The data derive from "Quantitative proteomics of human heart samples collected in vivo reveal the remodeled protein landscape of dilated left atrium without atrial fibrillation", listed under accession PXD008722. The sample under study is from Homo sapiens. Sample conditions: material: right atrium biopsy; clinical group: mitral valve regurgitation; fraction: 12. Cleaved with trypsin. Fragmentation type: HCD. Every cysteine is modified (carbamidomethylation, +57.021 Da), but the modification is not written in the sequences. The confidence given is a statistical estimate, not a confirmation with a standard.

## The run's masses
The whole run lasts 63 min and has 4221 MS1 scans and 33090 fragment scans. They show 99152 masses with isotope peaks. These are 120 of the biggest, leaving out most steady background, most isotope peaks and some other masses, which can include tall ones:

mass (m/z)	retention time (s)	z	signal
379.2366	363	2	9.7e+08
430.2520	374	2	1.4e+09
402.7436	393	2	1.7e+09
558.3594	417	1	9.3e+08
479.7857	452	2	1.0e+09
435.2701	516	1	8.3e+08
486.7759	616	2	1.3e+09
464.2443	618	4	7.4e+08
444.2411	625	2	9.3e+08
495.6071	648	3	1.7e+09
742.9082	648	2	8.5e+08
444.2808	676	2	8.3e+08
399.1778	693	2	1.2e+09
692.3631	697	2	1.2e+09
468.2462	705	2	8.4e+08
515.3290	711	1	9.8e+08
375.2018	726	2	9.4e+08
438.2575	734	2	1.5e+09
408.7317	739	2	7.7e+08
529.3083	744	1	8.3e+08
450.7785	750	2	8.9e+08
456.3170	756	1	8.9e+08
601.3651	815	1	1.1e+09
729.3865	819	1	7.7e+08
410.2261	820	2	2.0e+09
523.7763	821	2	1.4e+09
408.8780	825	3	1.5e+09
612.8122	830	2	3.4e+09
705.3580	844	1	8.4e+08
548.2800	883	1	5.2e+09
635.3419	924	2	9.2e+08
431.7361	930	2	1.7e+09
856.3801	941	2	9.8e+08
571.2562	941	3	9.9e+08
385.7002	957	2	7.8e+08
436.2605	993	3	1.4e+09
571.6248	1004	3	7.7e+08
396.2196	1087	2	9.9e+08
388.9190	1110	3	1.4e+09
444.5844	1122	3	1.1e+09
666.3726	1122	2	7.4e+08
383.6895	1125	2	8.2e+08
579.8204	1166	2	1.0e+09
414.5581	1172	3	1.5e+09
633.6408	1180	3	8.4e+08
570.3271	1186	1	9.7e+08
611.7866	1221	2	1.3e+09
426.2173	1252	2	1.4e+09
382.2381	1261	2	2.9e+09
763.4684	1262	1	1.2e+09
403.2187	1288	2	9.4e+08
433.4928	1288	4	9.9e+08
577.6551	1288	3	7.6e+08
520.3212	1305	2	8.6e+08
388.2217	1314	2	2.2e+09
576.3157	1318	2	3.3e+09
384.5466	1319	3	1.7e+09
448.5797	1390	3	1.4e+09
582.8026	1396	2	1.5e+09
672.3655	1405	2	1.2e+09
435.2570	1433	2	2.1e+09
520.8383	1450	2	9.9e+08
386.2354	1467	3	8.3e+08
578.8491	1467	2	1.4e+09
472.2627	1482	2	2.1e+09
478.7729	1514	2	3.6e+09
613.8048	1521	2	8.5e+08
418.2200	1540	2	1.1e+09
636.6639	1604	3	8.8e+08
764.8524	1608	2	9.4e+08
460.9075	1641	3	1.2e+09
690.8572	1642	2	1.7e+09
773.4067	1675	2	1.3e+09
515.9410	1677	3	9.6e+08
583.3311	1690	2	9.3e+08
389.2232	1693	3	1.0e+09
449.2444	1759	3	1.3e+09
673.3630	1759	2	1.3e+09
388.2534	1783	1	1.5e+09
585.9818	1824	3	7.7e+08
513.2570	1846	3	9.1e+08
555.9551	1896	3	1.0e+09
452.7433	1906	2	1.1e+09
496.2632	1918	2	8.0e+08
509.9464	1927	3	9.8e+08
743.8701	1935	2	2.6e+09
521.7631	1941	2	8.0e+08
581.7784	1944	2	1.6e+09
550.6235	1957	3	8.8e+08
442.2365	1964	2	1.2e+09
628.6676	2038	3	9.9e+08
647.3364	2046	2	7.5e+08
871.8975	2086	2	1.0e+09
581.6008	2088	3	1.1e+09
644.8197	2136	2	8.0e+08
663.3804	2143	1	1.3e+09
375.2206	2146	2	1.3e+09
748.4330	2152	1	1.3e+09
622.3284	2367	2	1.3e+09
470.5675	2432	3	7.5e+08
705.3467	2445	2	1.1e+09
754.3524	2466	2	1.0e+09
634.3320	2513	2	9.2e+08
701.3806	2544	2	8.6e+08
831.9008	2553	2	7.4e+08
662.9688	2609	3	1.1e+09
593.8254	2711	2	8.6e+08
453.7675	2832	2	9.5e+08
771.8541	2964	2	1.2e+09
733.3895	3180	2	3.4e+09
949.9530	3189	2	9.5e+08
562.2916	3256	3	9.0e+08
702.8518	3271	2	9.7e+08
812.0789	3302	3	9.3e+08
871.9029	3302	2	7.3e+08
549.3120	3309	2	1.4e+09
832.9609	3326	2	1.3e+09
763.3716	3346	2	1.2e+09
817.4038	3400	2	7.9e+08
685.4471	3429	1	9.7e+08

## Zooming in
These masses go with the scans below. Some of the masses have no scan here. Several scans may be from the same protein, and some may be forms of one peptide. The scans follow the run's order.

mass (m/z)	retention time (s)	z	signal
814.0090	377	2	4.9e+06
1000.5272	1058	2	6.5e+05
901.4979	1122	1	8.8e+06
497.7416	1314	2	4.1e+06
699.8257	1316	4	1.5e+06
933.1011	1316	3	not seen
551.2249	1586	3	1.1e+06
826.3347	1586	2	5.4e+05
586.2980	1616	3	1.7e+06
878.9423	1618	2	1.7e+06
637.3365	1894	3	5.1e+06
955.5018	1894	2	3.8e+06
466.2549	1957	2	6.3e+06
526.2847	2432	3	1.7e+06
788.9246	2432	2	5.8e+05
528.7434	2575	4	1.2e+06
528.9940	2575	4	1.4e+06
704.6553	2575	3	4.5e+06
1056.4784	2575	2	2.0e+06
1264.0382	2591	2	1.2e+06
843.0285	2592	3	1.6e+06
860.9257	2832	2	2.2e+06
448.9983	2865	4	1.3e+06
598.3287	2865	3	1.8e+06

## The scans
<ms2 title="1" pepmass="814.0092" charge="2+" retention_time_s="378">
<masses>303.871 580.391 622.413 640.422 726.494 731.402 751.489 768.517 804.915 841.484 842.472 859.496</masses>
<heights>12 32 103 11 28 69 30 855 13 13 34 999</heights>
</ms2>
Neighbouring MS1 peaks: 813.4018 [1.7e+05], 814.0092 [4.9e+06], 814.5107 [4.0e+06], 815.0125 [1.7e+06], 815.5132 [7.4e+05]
Top hit: unidentified

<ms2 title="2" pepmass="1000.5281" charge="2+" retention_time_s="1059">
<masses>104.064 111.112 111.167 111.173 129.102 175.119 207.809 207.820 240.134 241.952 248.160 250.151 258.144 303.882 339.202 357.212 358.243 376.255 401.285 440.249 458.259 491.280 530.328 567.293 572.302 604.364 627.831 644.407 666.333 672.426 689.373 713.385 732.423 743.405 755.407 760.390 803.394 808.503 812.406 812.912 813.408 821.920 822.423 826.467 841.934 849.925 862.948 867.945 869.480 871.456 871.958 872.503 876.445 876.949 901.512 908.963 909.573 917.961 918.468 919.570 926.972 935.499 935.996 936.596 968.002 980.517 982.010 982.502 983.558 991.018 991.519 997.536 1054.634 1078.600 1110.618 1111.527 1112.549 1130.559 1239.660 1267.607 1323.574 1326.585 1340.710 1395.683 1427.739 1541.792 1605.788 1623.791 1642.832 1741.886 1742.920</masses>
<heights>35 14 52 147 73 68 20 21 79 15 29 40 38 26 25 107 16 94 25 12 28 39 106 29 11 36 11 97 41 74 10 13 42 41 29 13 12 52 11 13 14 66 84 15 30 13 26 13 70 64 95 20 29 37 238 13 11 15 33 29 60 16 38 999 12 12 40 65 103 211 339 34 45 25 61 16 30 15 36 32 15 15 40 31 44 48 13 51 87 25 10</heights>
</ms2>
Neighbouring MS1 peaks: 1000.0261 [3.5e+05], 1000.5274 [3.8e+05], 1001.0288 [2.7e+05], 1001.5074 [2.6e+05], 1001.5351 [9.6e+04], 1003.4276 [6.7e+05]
Top hit: EKVTNSTELQHQLDKTK selected as M+1 (99%)
Protein: Early endosome antigen 1 (EEA1, Q15075)
Fragment assignments:
mz,ion
129.102,y1-H2O
240.134,b2-H2O
248.160,y2
258.144,b2
339.202,b3-H2O
357.212,b3
358.243,y3-H2O
376.255,y3
440.249,b4-H2O
458.259,b4
491.280,y4
572.302,b5
604.364,y5
732.423,y6
803.394,b14-H2O^2
812.406,b14^2
812.912,y14-H2O^2
813.408,y14-NH3^2
821.920,y14^2
822.423,y14^2 M+1
862.948,y15-NH3^2
869.480,y7
871.456,y15^2
871.958,y15^2 M+1
876.445,b15^2
876.949,b15^2 M+1
917.961,b16-H2O^2
918.468,b16-H2O^2 M+1
926.972,b16^2
935.499,y16^2
935.996,y16^2 M+1
980.517,y8-NH3
991.018,precursor-H2O^2
991.519,precursor-NH3^2
997.536,y8
1110.618,y9
1112.549,b10-H2O
1130.559,b10
1239.660,y10
1340.710,y11
1395.683,b12
1427.739,y12
1541.792,y13
1605.788,b14-H2O
1623.791,b14
1642.832,y14
1741.886,y15

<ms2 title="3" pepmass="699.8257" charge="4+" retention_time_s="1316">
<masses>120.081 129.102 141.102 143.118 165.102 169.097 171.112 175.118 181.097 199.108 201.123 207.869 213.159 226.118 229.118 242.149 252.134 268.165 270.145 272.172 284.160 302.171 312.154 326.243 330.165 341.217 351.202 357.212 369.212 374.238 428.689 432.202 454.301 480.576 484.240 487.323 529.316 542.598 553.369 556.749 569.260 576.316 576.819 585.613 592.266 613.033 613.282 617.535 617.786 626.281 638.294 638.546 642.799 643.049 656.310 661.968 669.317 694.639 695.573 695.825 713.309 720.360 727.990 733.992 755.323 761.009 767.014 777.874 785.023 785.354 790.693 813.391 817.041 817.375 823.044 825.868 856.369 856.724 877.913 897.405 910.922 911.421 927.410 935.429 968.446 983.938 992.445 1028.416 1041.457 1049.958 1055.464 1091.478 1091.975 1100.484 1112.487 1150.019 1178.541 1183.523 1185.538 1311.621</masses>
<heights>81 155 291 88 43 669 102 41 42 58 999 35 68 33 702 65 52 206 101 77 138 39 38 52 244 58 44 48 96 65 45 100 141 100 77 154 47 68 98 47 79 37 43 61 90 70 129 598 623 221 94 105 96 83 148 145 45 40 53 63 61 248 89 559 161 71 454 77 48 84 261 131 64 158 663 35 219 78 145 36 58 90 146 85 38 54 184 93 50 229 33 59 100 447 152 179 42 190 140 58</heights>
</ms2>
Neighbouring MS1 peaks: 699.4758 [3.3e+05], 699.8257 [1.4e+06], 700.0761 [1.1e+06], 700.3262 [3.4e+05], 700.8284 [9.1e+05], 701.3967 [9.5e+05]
Top hit: DLTPAVTDNDEADKKAGQATEGHCPR (99%)
Protein: Selenocysteine-specific elongation factor (EEFSEC, P57772)
Fragment assignments:
mz,ion
141.102,internal PA-CO
143.118,internal AV-CO
169.097,internal PA
171.112,internal AV
175.118,y1
181.097,internal TP-H2O
199.108,internal TP
201.123,a2
229.118,b2
252.134,internal TPA-H2O
268.165,internal PAV
270.145,internal TPA
272.172,y2
302.171,a3
312.154,b3-H2O
330.165,b3
369.212,internal TPAV
428.689,y7^2
432.202,y3
480.576,y13^3
484.240,internal PAVTD
542.598,y15^3
556.749,y10^2
569.260,y4
585.613,y16^3
592.266,y11^2
617.535,y23^4
617.786,y23^4 M+1
626.281,y5
642.799,y24^4
643.049,y24^4 M+1
656.310,y12^2
661.968,y18^3
695.573,precursor-NH3^4
695.825,precursor-NH3^4 M+1
720.360,y13^2
733.992,y20^3
755.323,y6
767.014,y21^3
777.874,y14^2
790.693,y22^3
813.391,b8
823.044,y23^3
856.369,y7
856.724,y24^3
877.913,y16^2
927.410,y8
983.938,y18-NH3^2
992.445,y18^2
1041.457,y19-NH3^2
1049.958,y19^2
1055.464,y9
1091.478,y20-H2O^2
1091.975,y20-NH3^2
1100.484,y20^2
1112.487,y10
1150.019,y21^2
1183.523,y11
1185.538,y22^2
1311.621,y12

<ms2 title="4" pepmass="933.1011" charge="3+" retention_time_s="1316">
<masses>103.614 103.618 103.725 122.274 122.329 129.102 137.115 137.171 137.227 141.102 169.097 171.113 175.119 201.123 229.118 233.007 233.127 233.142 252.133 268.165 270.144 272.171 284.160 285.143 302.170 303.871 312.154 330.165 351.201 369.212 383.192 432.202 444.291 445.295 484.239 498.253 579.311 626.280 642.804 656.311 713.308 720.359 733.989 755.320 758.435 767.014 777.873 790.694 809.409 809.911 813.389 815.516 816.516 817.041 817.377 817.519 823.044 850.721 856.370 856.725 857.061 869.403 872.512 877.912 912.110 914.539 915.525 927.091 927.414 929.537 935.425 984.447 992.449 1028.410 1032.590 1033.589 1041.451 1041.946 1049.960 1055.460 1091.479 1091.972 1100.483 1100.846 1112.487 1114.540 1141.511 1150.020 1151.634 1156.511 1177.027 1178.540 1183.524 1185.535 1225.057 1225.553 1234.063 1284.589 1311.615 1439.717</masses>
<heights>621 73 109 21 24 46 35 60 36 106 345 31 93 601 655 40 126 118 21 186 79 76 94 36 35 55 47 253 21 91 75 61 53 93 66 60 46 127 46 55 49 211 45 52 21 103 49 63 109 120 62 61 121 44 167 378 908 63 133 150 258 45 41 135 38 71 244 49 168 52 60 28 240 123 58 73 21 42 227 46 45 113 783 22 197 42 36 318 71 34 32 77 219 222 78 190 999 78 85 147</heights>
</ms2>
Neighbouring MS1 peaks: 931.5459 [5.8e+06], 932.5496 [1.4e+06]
Top hit: DLTPAVTDNDEADKKAGQATEGHCPR selected as M+1 (99%)
Protein: Selenocysteine-specific elongation factor (EEFSEC, P57772)
Fragment assignments:
mz,ion
141.102,internal PA-CO
169.097,internal PA
171.113,internal AV
175.119,y1
201.123,a2
229.118,b2
252.133,internal TPA-H2O
268.165,internal PAV
270.144,internal TPA
272.171,y2
302.170,a3
312.154,b3-H2O
330.165,b3
369.212,internal TPAV
432.202,y3
484.239,internal PAVTD
498.253,b5
579.311,b6-H2O
626.280,y5
656.311,y12^2
720.359,y13^2
755.320,y6
777.873,y14^2
813.389,b8
823.044,y23^3
856.370,y7
856.725,y24^3
857.061,y24^3 M+1
869.403,y16-NH3^2
877.912,y16^2
927.091,precursor-NH3^3
927.414,y8
935.425,y17^2
992.449,y18^2
1041.451,y19-NH3^2
1041.946,y19-NH3^2 M+1
1049.960,y19^2
1055.460,y9
1091.479,y20-H2O^2
1091.972,y20-NH3^2
1100.483,y20^2
1112.487,y10
1141.511,y21-NH3^2
1150.020,y21^2
1177.027,y22-NH3^2
1183.524,y11
1185.535,y22^2
1225.057,y23-H2O^2
1225.553,y23-NH3^2
1234.063,y23^2
1284.589,y24^2
1311.615,y12
1439.717,y13

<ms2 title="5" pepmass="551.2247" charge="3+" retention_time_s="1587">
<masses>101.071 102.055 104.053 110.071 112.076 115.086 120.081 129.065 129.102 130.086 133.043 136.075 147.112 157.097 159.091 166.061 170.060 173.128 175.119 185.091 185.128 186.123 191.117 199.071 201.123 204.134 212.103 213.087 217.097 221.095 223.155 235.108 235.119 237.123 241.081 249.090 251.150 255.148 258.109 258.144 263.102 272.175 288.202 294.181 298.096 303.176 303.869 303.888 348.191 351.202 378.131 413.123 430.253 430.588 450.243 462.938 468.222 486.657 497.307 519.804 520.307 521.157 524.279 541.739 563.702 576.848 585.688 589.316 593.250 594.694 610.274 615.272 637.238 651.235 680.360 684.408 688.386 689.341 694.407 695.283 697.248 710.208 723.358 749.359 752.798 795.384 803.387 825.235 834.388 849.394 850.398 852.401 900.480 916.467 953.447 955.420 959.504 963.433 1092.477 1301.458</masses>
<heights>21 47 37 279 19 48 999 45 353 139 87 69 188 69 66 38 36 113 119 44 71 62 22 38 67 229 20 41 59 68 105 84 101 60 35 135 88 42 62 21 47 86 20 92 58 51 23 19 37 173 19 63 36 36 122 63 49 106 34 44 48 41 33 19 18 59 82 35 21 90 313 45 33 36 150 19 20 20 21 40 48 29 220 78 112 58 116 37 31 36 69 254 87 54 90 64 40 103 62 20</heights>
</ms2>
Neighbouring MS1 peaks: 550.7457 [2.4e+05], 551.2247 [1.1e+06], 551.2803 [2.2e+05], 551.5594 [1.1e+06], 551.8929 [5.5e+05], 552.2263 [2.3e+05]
Top hit: FDCHHCN(+0.98)ESLFGK (99%)
Protein: Four and a half LIM domains protein 2 (FHL2, Q14192)
Fragment assignments:
mz,ion
102.055,Imm-E
110.071,Imm-H
120.081,Imm-F
129.102,y1-H2O
130.086,y1-NH3
133.043,Imm-C(cam)
147.112,y1
186.123,y2-H2O
204.134,y2
235.108,a2
263.102,b2
348.191,internal SLF
351.202,y3
413.123,internal DCH
486.657,b7^2
585.688,b9-H2O^2
594.694,b9^2
615.272,y10^2
651.235,b10^2
680.360,y6
695.283,y11^2
697.248,b5
752.798,y12^2
795.384,y7
955.420,y8
1092.477,y9
1301.458,b10

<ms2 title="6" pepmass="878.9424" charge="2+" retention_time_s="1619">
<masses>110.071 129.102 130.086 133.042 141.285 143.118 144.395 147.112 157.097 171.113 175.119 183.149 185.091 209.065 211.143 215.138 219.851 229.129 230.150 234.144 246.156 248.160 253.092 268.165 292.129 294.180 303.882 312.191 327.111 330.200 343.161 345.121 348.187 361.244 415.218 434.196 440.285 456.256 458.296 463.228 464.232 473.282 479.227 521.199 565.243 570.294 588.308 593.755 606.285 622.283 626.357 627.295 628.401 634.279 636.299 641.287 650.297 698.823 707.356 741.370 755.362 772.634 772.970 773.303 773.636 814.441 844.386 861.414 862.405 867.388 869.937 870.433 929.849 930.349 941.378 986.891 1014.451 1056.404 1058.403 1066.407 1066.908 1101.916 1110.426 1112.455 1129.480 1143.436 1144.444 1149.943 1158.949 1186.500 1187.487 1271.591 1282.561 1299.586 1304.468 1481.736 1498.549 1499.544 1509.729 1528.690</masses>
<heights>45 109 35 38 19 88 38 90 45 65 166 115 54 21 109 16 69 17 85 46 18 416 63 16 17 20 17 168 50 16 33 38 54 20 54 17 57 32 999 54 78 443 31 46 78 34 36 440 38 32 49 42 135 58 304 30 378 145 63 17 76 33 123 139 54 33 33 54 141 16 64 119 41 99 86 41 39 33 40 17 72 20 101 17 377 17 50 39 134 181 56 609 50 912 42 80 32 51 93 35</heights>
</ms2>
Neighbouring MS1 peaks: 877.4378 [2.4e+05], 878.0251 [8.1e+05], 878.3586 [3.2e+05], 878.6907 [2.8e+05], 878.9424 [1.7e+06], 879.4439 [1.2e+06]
Top hit: VANREHCFDGIPITK (99%)
Protein: Coronin-2B (CORO2B, Q9UQ03)
Fragment assignments:
mz,ion
110.071,Imm-H
129.102,y1-H2O
130.086,y1-NH3
133.042,Imm-C(cam)
143.118,a2
147.112,y1
171.113,b2
183.149,internal IP-CO
211.143,internal IP
215.138,internal IT
230.150,y2-H2O
248.160,y2
268.165,internal GIP
294.180,internal PIT-H2O
312.191,internal PIT
361.244,y3
434.196,b7^2
440.285,y4-H2O
458.296,y4
565.243,b9^2
570.294,b5
593.755,b10^2
628.401,y6
641.287,b11-H2O^2
650.297,b11^2
698.823,b12^2
707.356,b6
755.362,b13^2
867.388,b7
869.937,precursor-H2O^2
870.433,precursor-NH3^2
1014.451,b8
1112.455,b9-NH3
1129.480,b9
1186.500,b10
1271.591,a11
1282.561,b11-NH3
1299.586,b11
1481.736,a13
1509.729,b13

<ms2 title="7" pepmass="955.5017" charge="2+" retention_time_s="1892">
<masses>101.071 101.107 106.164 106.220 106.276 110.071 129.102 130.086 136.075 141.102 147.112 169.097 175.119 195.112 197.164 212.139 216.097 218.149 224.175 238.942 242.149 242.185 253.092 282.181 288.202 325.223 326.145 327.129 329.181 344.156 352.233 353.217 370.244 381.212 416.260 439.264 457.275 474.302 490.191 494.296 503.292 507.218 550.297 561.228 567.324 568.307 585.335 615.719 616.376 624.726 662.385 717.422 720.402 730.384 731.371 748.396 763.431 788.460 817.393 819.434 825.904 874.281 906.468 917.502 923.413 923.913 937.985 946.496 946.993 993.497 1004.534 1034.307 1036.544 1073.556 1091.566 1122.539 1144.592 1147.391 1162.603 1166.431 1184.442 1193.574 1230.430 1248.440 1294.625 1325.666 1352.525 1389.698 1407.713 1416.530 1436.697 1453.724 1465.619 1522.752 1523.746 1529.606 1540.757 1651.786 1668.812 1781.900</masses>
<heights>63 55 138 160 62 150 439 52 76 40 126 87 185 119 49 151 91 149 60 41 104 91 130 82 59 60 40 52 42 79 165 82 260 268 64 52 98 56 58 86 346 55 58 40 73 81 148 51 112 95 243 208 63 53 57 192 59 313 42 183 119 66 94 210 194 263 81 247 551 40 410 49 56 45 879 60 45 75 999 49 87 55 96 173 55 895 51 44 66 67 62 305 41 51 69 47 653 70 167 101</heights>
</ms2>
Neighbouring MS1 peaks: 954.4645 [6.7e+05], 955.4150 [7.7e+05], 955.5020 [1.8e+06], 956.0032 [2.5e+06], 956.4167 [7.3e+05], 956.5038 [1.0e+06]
Top hit: KLQSQYASSEATISQLR (99%)
Protein: Early endosome antigen 1 (EEA1, Q15075)
Fragment assignments:
mz,ion
101.071,Imm-Q
101.107,a1
136.075,Imm-Y
175.119,y1
216.097,internal QS
224.175,b2-H2O
242.149,internal LQ
242.185,b2
288.202,y2
326.145,internal QSQ-H2O
329.181,internal LQS
344.156,internal QSQ
352.233,b3-H2O
353.217,b3-NH3
370.244,b3
416.260,y3
439.264,b4-H2O
457.275,b4
503.292,y4
507.218,internal QSQY
567.324,b5-H2O
568.307,b5-NH3
585.335,b5
616.376,y5
717.422,y6
720.402,a6
730.384,b6-H2O
731.371,b6-NH3
748.396,b6
788.460,y7
819.434,b7
825.904,y15-H2O^2
906.468,b8
917.502,y8
946.496,precursor-H2O^2
946.993,precursor-NH3^2
993.497,b9
1004.534,y9
1073.556,y10-H2O
1091.566,y10
1122.539,b10
1144.592,y11-H2O
1162.603,y11
1193.574,b11
1294.625,b12
1325.666,y12
1389.698,b13-H2O
1407.713,b13
1436.697,y13-NH3
1453.724,y13
1522.752,y14-H2O
1523.746,y14-H2O M+1
1540.757,y14
1651.786,y15-NH3
1668.812,y15
1781.900,y16

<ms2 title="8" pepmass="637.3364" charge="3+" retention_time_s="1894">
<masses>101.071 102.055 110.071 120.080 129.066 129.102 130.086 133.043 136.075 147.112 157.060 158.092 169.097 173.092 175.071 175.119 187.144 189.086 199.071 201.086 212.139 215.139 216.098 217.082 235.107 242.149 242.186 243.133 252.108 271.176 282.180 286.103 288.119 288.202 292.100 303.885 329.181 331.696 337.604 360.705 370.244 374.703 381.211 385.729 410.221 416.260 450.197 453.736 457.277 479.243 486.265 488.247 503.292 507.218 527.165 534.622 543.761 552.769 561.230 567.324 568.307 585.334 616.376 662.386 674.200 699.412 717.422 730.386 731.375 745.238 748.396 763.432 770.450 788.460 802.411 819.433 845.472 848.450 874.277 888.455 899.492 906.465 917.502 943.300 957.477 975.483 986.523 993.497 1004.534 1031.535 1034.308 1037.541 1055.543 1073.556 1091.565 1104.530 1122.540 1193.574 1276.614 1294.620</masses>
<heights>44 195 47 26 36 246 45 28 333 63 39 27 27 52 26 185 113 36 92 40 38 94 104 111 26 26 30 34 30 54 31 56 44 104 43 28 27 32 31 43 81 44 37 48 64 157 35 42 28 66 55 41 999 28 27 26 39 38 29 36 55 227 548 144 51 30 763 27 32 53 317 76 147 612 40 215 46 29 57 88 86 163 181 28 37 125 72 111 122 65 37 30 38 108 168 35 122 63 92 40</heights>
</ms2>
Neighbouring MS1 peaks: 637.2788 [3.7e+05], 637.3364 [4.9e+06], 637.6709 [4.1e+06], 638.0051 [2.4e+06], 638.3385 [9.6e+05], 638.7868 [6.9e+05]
Same neutral mass as scan 7, in a different charge state and at about the same time. Recurring here: that scan's y3, y4, y5, y6, y7, y8, y9 and y10.
Top hit: KLQSQYASSEATISQLR (99%)
Protein: Early endosome antigen 1 (EEA1, Q15075)
Fragment assignments:
mz,ion
101.071,Imm-Q
102.055,Imm-E
136.075,Imm-Y
157.060,internal SS-H2O
158.092,y1-NH3
173.092,internal AT
175.071,internal SS
175.119,y1
187.144,internal TI-CO
189.086,internal SE-CO
199.071,internal SE-H2O
201.086,internal EA
215.139,internal TI
216.098,internal QS
217.082,internal SE
235.107,internal YA
242.149,internal LQ
242.186,b2
271.176,y2-NH3
288.119,internal SEA
288.202,y2
329.181,internal LQS
370.244,b3
374.703,b6^2
385.729,y7-H2O^2
410.221,b7^2
416.260,y3
450.197,internal SQYA
453.736,b8^2
457.277,b4
486.265,y4-NH3
488.247,b9-H2O^2
503.292,y4
507.218,internal QSQY
552.769,b10-H2O^2
567.324,b5-H2O
568.307,b5-NH3
585.334,b5
616.376,y5
699.412,y6-H2O
717.422,y6
730.386,b6-H2O
731.375,b6-NH3
748.396,b6
770.450,y7-H2O
788.460,y7
802.411,b7-NH3
819.433,b7
888.455,b8-H2O
899.492,y8-H2O
906.465,b8
917.502,y8
975.483,b9-H2O
986.523,y9-H2O
993.497,b9
1004.534,y9
1073.556,y10-H2O
1091.565,y10
1104.530,b10-H2O
1122.540,b10
1193.574,b11
1276.614,b12-H2O
1294.620,b12

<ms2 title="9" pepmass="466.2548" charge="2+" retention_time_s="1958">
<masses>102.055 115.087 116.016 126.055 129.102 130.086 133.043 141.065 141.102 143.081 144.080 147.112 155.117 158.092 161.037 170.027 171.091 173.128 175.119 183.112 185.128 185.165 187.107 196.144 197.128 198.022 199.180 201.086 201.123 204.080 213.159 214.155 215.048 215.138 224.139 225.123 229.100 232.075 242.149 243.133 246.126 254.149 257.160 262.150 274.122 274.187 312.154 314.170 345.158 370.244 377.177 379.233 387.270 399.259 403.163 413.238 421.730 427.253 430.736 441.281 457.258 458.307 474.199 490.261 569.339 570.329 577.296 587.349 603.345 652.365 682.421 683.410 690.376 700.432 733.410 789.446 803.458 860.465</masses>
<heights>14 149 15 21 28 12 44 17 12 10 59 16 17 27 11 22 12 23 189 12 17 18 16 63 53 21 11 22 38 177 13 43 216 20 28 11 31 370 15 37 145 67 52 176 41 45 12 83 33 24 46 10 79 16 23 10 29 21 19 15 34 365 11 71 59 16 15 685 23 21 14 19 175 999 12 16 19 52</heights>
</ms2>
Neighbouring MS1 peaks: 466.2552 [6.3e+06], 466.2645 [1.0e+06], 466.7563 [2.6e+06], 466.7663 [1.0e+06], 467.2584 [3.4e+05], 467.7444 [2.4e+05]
Top hit: ACLEALVR (99%)
Protein: Leucine-rich repeat-containing protein 14B (LRRC14B, A6NHZ5)
Fragment assignments:
mz,ion
102.055,Imm-E
133.043,Imm-C(cam)
158.092,y1-NH3
175.119,y1
185.128,internal AL
185.165,internal LV-CO
201.086,internal EA
204.080,a2
213.159,internal LV
215.138,internal LE-CO
225.123,internal LE-H2O
232.075,b2
243.133,internal LE
246.126,internal CL-CO
257.160,y2-NH3
274.122,internal CL
274.187,y2
314.170,internal LEA
345.158,b3
370.244,y3-NH3
387.270,y3
403.163,internal CLE
413.238,internal EALV
421.730,y7-H2O^2
427.253,internal LEAL
430.736,y7^2
441.281,y4-NH3
458.307,y4
474.199,b4
569.339,y5-H2O
587.349,y5
682.421,y6-H2O
683.410,y6-NH3
700.432,y6
860.465,y7

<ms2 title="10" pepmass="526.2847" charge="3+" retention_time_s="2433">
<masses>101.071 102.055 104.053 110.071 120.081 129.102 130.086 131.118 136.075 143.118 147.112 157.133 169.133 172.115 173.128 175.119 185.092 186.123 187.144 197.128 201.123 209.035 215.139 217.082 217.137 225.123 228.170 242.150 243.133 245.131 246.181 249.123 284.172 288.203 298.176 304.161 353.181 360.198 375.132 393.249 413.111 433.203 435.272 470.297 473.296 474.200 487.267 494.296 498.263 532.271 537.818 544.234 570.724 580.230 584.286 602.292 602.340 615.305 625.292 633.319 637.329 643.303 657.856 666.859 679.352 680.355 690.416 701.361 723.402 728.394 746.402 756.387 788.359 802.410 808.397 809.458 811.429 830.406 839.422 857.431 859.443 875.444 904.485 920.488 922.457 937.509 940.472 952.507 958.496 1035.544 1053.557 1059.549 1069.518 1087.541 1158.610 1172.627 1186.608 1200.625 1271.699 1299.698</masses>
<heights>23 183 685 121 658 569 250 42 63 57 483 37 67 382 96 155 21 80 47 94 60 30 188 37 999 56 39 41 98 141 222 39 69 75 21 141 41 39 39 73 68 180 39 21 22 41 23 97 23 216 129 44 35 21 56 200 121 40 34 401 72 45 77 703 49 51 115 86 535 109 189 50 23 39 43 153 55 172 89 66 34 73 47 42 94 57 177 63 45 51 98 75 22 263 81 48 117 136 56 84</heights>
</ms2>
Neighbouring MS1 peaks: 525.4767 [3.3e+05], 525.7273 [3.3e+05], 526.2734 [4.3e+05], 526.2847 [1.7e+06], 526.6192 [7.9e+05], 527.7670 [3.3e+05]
Top hit: MLEEERVPVTFVK (99%)
Protein: Leiomodin-3 (LMOD3, Q0VAK6)
Fragment assignments:
mz,ion
102.055,Imm-E
104.053,Imm-M
120.081,Imm-F
129.102,y1-H2O
130.086,y1-NH3
147.112,y1
173.128,internal VT-CO
197.128,y3^2
201.123,internal VT
215.139,internal LE-CO
217.137,a2
225.123,internal LE-H2O
228.170,y2-H2O
243.133,internal LE
245.131,b2
246.181,y2
249.123,internal TF
298.176,internal PVT
393.249,y3
473.296,y8^2
494.296,y4
537.818,y9^2
544.234,internal EEER
584.286,b10-NH3^2
602.340,y10^2
657.856,y11-H2O^2
666.859,y11^2
690.416,y6
723.402,y12^2
788.359,b6

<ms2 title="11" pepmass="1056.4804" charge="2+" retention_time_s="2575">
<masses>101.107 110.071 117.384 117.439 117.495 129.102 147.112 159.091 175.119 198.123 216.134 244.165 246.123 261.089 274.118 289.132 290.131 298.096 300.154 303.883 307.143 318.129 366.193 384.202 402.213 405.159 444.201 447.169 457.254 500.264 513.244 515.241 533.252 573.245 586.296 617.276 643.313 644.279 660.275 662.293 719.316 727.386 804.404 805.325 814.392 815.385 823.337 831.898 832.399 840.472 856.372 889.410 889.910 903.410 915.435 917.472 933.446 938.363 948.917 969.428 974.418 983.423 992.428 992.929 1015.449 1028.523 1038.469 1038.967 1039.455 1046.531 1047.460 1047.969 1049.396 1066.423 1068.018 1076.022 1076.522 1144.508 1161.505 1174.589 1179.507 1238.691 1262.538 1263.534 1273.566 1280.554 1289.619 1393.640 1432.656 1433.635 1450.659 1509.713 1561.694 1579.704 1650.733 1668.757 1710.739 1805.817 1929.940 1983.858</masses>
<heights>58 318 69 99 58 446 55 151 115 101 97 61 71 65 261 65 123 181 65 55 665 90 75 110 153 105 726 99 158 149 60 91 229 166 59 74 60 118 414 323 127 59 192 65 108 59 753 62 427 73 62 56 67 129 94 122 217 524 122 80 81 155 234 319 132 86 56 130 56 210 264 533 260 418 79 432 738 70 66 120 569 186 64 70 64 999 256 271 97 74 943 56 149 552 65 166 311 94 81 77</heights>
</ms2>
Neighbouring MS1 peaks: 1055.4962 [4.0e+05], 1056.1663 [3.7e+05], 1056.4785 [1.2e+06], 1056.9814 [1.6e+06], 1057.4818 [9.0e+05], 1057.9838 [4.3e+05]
Top hit: KSWMEGLTLQDYSEHCK (99%)
Protein: 26S proteasome non-ATPase regulatory subunit 14 (PSMD14, O00487)
Fragment assignments:
mz,ion
101.107,a1
110.071,Imm-H
129.102,y1-H2O
147.112,y1
159.091,Imm-W
198.123,b2-H2O
216.134,b2
246.123,internal SW-CO
261.089,internal ME
274.118,internal SW
289.132,y2-H2O
290.131,internal WM-CO
298.096,internal HC
300.154,internal EGL
307.143,y2
318.129,internal WM
384.202,b3-H2O
402.213,b3
405.159,internal SWM
444.201,y3
447.169,internal WME
515.241,b4-H2O
533.252,b4
573.245,y4
644.279,b5-H2O
660.275,y5
662.293,b5
719.316,b6
804.404,a7
805.325,y6-H2O
814.392,b7-H2O
823.337,y6
832.399,b7
903.410,b15^2
915.435,b8-H2O
933.446,b8
938.363,y7
948.917,y15^2
974.418,b16-H2O^2
983.423,b16^2
992.428,y16^2
992.929,y16^2 M+1
1028.523,b9-H2O
1046.531,b9
1047.969,precursor-NH3^2
1049.396,y8-NH3
1066.423,y8
1161.505,y9-H2O
1174.589,b10
1179.507,y9
1262.538,y10-H2O
1263.534,y10-NH3
1280.554,y10
1289.619,b11
1393.640,y11
1432.656,y12-H2O
1433.635,y12-NH3
1450.659,y12
1561.694,y13-H2O
1579.704,y13
1650.733,b14-H2O
1668.757,b14
1710.739,y14
1805.817,b15
1983.858,y16

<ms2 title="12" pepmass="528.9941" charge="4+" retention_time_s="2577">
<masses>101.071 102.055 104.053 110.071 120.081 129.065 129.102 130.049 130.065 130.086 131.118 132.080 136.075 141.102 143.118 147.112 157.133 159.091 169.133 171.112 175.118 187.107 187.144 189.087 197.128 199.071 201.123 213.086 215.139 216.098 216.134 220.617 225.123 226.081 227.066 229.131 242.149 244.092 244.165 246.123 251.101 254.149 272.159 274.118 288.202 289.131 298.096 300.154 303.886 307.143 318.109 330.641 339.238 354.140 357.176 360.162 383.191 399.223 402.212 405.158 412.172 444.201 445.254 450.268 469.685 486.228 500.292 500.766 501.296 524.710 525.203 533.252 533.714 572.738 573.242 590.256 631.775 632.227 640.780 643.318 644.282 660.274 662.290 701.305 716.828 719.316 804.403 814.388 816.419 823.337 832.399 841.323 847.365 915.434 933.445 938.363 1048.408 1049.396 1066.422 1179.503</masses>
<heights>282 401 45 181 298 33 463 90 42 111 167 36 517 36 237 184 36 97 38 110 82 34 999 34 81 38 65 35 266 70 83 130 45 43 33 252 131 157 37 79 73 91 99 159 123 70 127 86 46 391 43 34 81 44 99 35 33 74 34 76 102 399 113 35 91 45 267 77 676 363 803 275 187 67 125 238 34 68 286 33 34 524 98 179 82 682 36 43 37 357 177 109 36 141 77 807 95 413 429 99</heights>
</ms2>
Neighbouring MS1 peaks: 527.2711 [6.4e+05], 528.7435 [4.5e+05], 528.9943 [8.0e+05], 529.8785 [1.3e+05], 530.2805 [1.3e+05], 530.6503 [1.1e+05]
Top hit: KSWMEGLTLQDYSEHCK selected as M+1 (99%)
Protein: 26S proteasome non-ATPase regulatory subunit 14 (PSMD14, O00487)
Fragment assignments:
mz,ion
101.071,Imm-Q
102.055,Imm-E
104.053,Imm-M
110.071,Imm-H
129.102,y1-H2O
130.086,y1-NH3
136.075,Imm-Y
143.118,internal GL-CO
147.112,y1
159.091,Imm-W
171.112,internal GL
187.144,internal LT-CO
197.128,internal LT-H2O
215.139,internal LT
216.098,internal QD-CO
216.134,b2
242.149,internal LQ
244.092,internal QD
246.123,internal SW-CO
251.101,internal YS
254.149,internal GLT-H2O
272.159,internal GLT
274.118,internal SW
289.131,y2-H2O
298.096,internal HC
300.154,internal EGL
307.143,y2
318.109,internal MEG
330.641,y5^2
354.140,internal SEH
357.176,internal LQD
360.162,b6^2
402.212,b3
405.158,internal SWM
412.172,y6^2
444.201,y3
469.685,y7^2
524.710,y8-H2O^2
525.203,y8-NH3^2
533.252,b4
533.714,y8^2
573.242,y4
590.256,y9^2
631.775,y10-H2O^2
640.780,y10^2
644.282,b5-H2O
660.274,y5
662.290,b5
701.305,b6-H2O
716.828,y12-H2O^2
719.316,b6
804.403,a7
814.388,b7-H2O
823.337,y6
832.399,b7
847.365,y14-NH3^2
915.434,b8-H2O
933.445,b8
938.363,y7
1048.408,y8-H2O
1049.396,y8-NH3
1066.422,y8
1179.503,y9

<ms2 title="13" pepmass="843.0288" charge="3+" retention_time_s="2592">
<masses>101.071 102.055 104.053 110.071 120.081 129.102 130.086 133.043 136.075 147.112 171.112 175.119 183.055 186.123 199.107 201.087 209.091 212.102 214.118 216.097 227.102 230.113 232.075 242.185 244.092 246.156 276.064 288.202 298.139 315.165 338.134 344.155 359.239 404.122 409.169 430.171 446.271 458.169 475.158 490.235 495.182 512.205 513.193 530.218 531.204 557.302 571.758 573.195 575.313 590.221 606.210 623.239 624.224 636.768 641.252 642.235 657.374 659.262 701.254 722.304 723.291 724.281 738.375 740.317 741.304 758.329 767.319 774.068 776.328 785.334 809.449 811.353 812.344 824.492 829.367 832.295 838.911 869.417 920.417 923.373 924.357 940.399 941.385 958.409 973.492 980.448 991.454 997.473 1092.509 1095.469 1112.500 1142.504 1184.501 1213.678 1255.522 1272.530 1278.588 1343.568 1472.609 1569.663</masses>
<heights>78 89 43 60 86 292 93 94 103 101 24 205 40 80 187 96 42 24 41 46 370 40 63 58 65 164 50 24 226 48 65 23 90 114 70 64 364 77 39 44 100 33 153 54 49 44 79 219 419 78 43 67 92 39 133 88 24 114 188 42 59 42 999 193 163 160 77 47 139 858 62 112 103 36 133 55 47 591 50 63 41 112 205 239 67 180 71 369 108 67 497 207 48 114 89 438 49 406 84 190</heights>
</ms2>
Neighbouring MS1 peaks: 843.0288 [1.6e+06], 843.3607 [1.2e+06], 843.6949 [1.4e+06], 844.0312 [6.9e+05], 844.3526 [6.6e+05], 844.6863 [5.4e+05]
Top hit: EGENTQVAEPEACDQMYESLAR (99%)
Protein: Ubiquinol-cytochrome c reductase complex assembly factor 2 (UQCC2, Q9BRT2)
Fragment assignments:
mz,ion
101.071,Imm-Q
102.055,a1
104.053,Imm-M
133.043,Imm-C(cam)
136.075,Imm-Y
171.112,internal VA
175.119,y1
199.107,internal EP-CO
201.087,internal AE
209.091,internal EP-H2O
212.102,internal TQ-H2O
216.097,internal NT
227.102,internal EP
230.113,internal TQ
232.075,internal AC
244.092,internal EN
246.156,y2
276.064,internal CD
298.139,internal AEP
344.155,internal NTQ
359.239,y3
404.122,internal CDQ
446.271,y4
458.169,internal PEAC
475.158,internal ACDQ
490.235,y8-H2O^2
513.193,b5-H2O
531.204,b5
557.302,y5-H2O
573.195,internal PEACD
575.313,y5
636.768,y10^2
641.252,b6-H2O
642.235,b6-NH3
659.262,b6
701.254,internal PEACDQ
738.375,y6
740.317,b7-H2O
741.304,b7-NH3
758.329,b7
776.328,y13-H2O^2
785.334,y13^2
811.353,b8-H2O
812.344,b8-NH3
829.367,b8
869.417,y7
940.399,b9-H2O
941.385,b9-NH3
958.409,b9
980.448,y8-NH3
997.473,y8
1095.469,y9-NH3
1112.500,y9
1184.501,b11
1272.530,y10
1343.568,y11
1472.609,y12
1569.663,y13

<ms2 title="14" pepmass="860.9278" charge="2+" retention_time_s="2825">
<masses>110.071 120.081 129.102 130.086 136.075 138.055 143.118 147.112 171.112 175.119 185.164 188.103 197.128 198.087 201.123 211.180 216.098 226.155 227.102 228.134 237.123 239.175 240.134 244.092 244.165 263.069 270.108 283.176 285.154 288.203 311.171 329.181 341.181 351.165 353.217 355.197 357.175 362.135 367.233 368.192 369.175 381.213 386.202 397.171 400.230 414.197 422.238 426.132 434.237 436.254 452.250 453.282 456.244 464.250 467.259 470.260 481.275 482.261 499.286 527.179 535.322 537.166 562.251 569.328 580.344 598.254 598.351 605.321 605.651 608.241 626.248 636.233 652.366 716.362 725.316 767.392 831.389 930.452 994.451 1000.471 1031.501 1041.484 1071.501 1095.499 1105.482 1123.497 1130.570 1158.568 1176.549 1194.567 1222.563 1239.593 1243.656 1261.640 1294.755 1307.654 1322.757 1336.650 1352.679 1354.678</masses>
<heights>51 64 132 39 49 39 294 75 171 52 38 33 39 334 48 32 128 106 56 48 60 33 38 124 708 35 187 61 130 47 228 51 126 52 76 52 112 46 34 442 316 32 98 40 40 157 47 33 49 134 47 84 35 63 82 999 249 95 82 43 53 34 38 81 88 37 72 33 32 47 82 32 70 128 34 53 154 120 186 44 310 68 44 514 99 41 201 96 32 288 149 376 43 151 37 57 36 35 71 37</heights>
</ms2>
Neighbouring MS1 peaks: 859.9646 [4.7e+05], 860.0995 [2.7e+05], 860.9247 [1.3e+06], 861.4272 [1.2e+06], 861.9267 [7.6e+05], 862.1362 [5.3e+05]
Top hit: not identified

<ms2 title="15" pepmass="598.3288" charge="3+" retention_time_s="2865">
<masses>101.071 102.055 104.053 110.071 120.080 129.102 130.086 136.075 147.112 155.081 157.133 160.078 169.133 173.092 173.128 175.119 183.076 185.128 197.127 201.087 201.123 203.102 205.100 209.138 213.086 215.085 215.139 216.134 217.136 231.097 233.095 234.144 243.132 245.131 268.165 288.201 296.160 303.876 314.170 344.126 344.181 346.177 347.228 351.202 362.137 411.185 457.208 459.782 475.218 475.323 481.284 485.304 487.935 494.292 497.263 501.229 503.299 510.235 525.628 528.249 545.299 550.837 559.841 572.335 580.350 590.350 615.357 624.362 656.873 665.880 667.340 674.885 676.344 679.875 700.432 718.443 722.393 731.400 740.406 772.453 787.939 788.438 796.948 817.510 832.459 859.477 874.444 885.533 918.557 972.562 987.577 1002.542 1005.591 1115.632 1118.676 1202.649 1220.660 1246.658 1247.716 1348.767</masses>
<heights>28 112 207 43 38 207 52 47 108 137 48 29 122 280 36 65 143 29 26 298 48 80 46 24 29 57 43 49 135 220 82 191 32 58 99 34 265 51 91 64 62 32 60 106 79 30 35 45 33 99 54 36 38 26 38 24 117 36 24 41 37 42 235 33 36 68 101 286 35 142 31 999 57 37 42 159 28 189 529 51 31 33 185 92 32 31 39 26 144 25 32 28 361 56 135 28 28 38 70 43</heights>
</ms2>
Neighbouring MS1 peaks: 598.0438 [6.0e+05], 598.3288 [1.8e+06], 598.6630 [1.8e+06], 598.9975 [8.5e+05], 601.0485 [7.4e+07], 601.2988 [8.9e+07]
Top hit: EALMTELSTVKDKLSK (99%)
Protein: Early endosome antigen 1 (EEA1, Q15075)
Fragment assignments:
mz,ion
102.055,a1
104.053,Imm-M
129.102,y1-H2O
130.086,y1-NH3
147.112,y1
157.133,internal AL-CO
173.092,a2
173.128,internal LS-CO
183.076,b2-H2O
185.128,internal AL
201.087,b2
201.123,internal LS
203.102,internal TE-CO
205.100,internal MT-CO
213.086,internal TE-H2O
215.085,internal MT-H2O
215.139,internal EL-CO
216.134,y2-H2O
217.136,internal LM-CO
231.097,internal TE
233.095,internal MT
234.144,y2
243.132,internal EL
245.131,internal LM
296.160,b3-H2O
314.170,b3
344.126,internal MTE-H2O
344.181,internal TEL
346.177,internal LMT
347.228,y3
362.137,internal MTE
459.782,y8^2
475.218,internal LMTE
475.323,y4
485.304,internal KDKL
494.292,y9-H2O^2
503.299,y9^2
528.249,b5-H2O
550.837,y10-H2O^2
559.841,y10^2
572.335,y5-H2O
590.350,y5
615.357,y11-H2O^2
624.362,y11^2
665.880,y12-H2O^2
674.885,y12^2
700.432,y6-H2O
718.443,y6
731.400,y13-H2O^2
740.406,y13^2
787.939,y14-H2O^2
788.438,y14-NH3^2
796.948,y14^2
817.510,y7
832.459,y15^2
918.557,y8
987.577,y9-H2O
1005.591,y9
1118.676,y10
1247.716,y11
1348.767,y12

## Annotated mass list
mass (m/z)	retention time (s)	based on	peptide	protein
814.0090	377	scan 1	unknown	-
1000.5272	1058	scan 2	EKVTNSTELQHQLDKTK selected as M+1	EEA1
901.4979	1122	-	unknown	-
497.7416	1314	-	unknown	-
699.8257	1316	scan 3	DLTPAVTDNDEADKKAGQATEGHCPR	EEFSEC
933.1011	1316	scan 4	DLTPAVTDNDEADKKAGQATEGHCPR selected as M+1	EEFSEC
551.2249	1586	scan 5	FDCHHCN(+0.98)ESLFGK	FHL2
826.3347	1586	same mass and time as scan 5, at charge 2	FDCHHCN(+0.98)ESLFGK	FHL2
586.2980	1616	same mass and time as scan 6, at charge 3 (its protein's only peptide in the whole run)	VANREHCFDGIPITK	CORO2B (rests on one peptide)
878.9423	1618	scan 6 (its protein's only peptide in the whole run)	VANREHCFDGIPITK	CORO2B (rests on one peptide)
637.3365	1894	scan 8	KLQSQYASSEATISQLR	EEA1
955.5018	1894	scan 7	KLQSQYASSEATISQLR	EEA1
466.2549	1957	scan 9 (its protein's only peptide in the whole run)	ACLEALVR	LRRC14B (rests on one peptide)
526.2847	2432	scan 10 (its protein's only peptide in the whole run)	MLEEERVPVTFVK	LMOD3 (rests on one peptide)
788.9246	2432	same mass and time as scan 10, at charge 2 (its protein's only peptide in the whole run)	MLEEERVPVTFVK	LMOD3 (rests on one peptide)
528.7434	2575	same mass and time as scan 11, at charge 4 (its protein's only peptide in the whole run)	KSWMEGLTLQDYSEHCK	PSMD14 (rests on one peptide)
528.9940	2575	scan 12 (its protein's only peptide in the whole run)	KSWMEGLTLQDYSEHCK selected as M+1	PSMD14 (rests on one peptide)
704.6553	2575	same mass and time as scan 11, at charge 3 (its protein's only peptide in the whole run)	KSWMEGLTLQDYSEHCK	PSMD14 (rests on one peptide)
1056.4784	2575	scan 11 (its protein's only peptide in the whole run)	KSWMEGLTLQDYSEHCK	PSMD14 (rests on one peptide)
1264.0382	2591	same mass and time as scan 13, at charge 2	EGENTQVAEPEACDQMYESLAR	UQCC2
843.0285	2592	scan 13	EGENTQVAEPEACDQMYESLAR	UQCC2
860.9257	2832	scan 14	unknown	-
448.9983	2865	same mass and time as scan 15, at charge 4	EALMTELSTVKDKLSK	EEA1
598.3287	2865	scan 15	EALMTELSTVKDKLSK	EEA1

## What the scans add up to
- Scans 2, 7, 8 and 15: 3 peptides of Early endosome antigen 1 (EEA1, Q15075). These scans cover residues 257-273, 471-487 and 849-864 of its 1411 residues.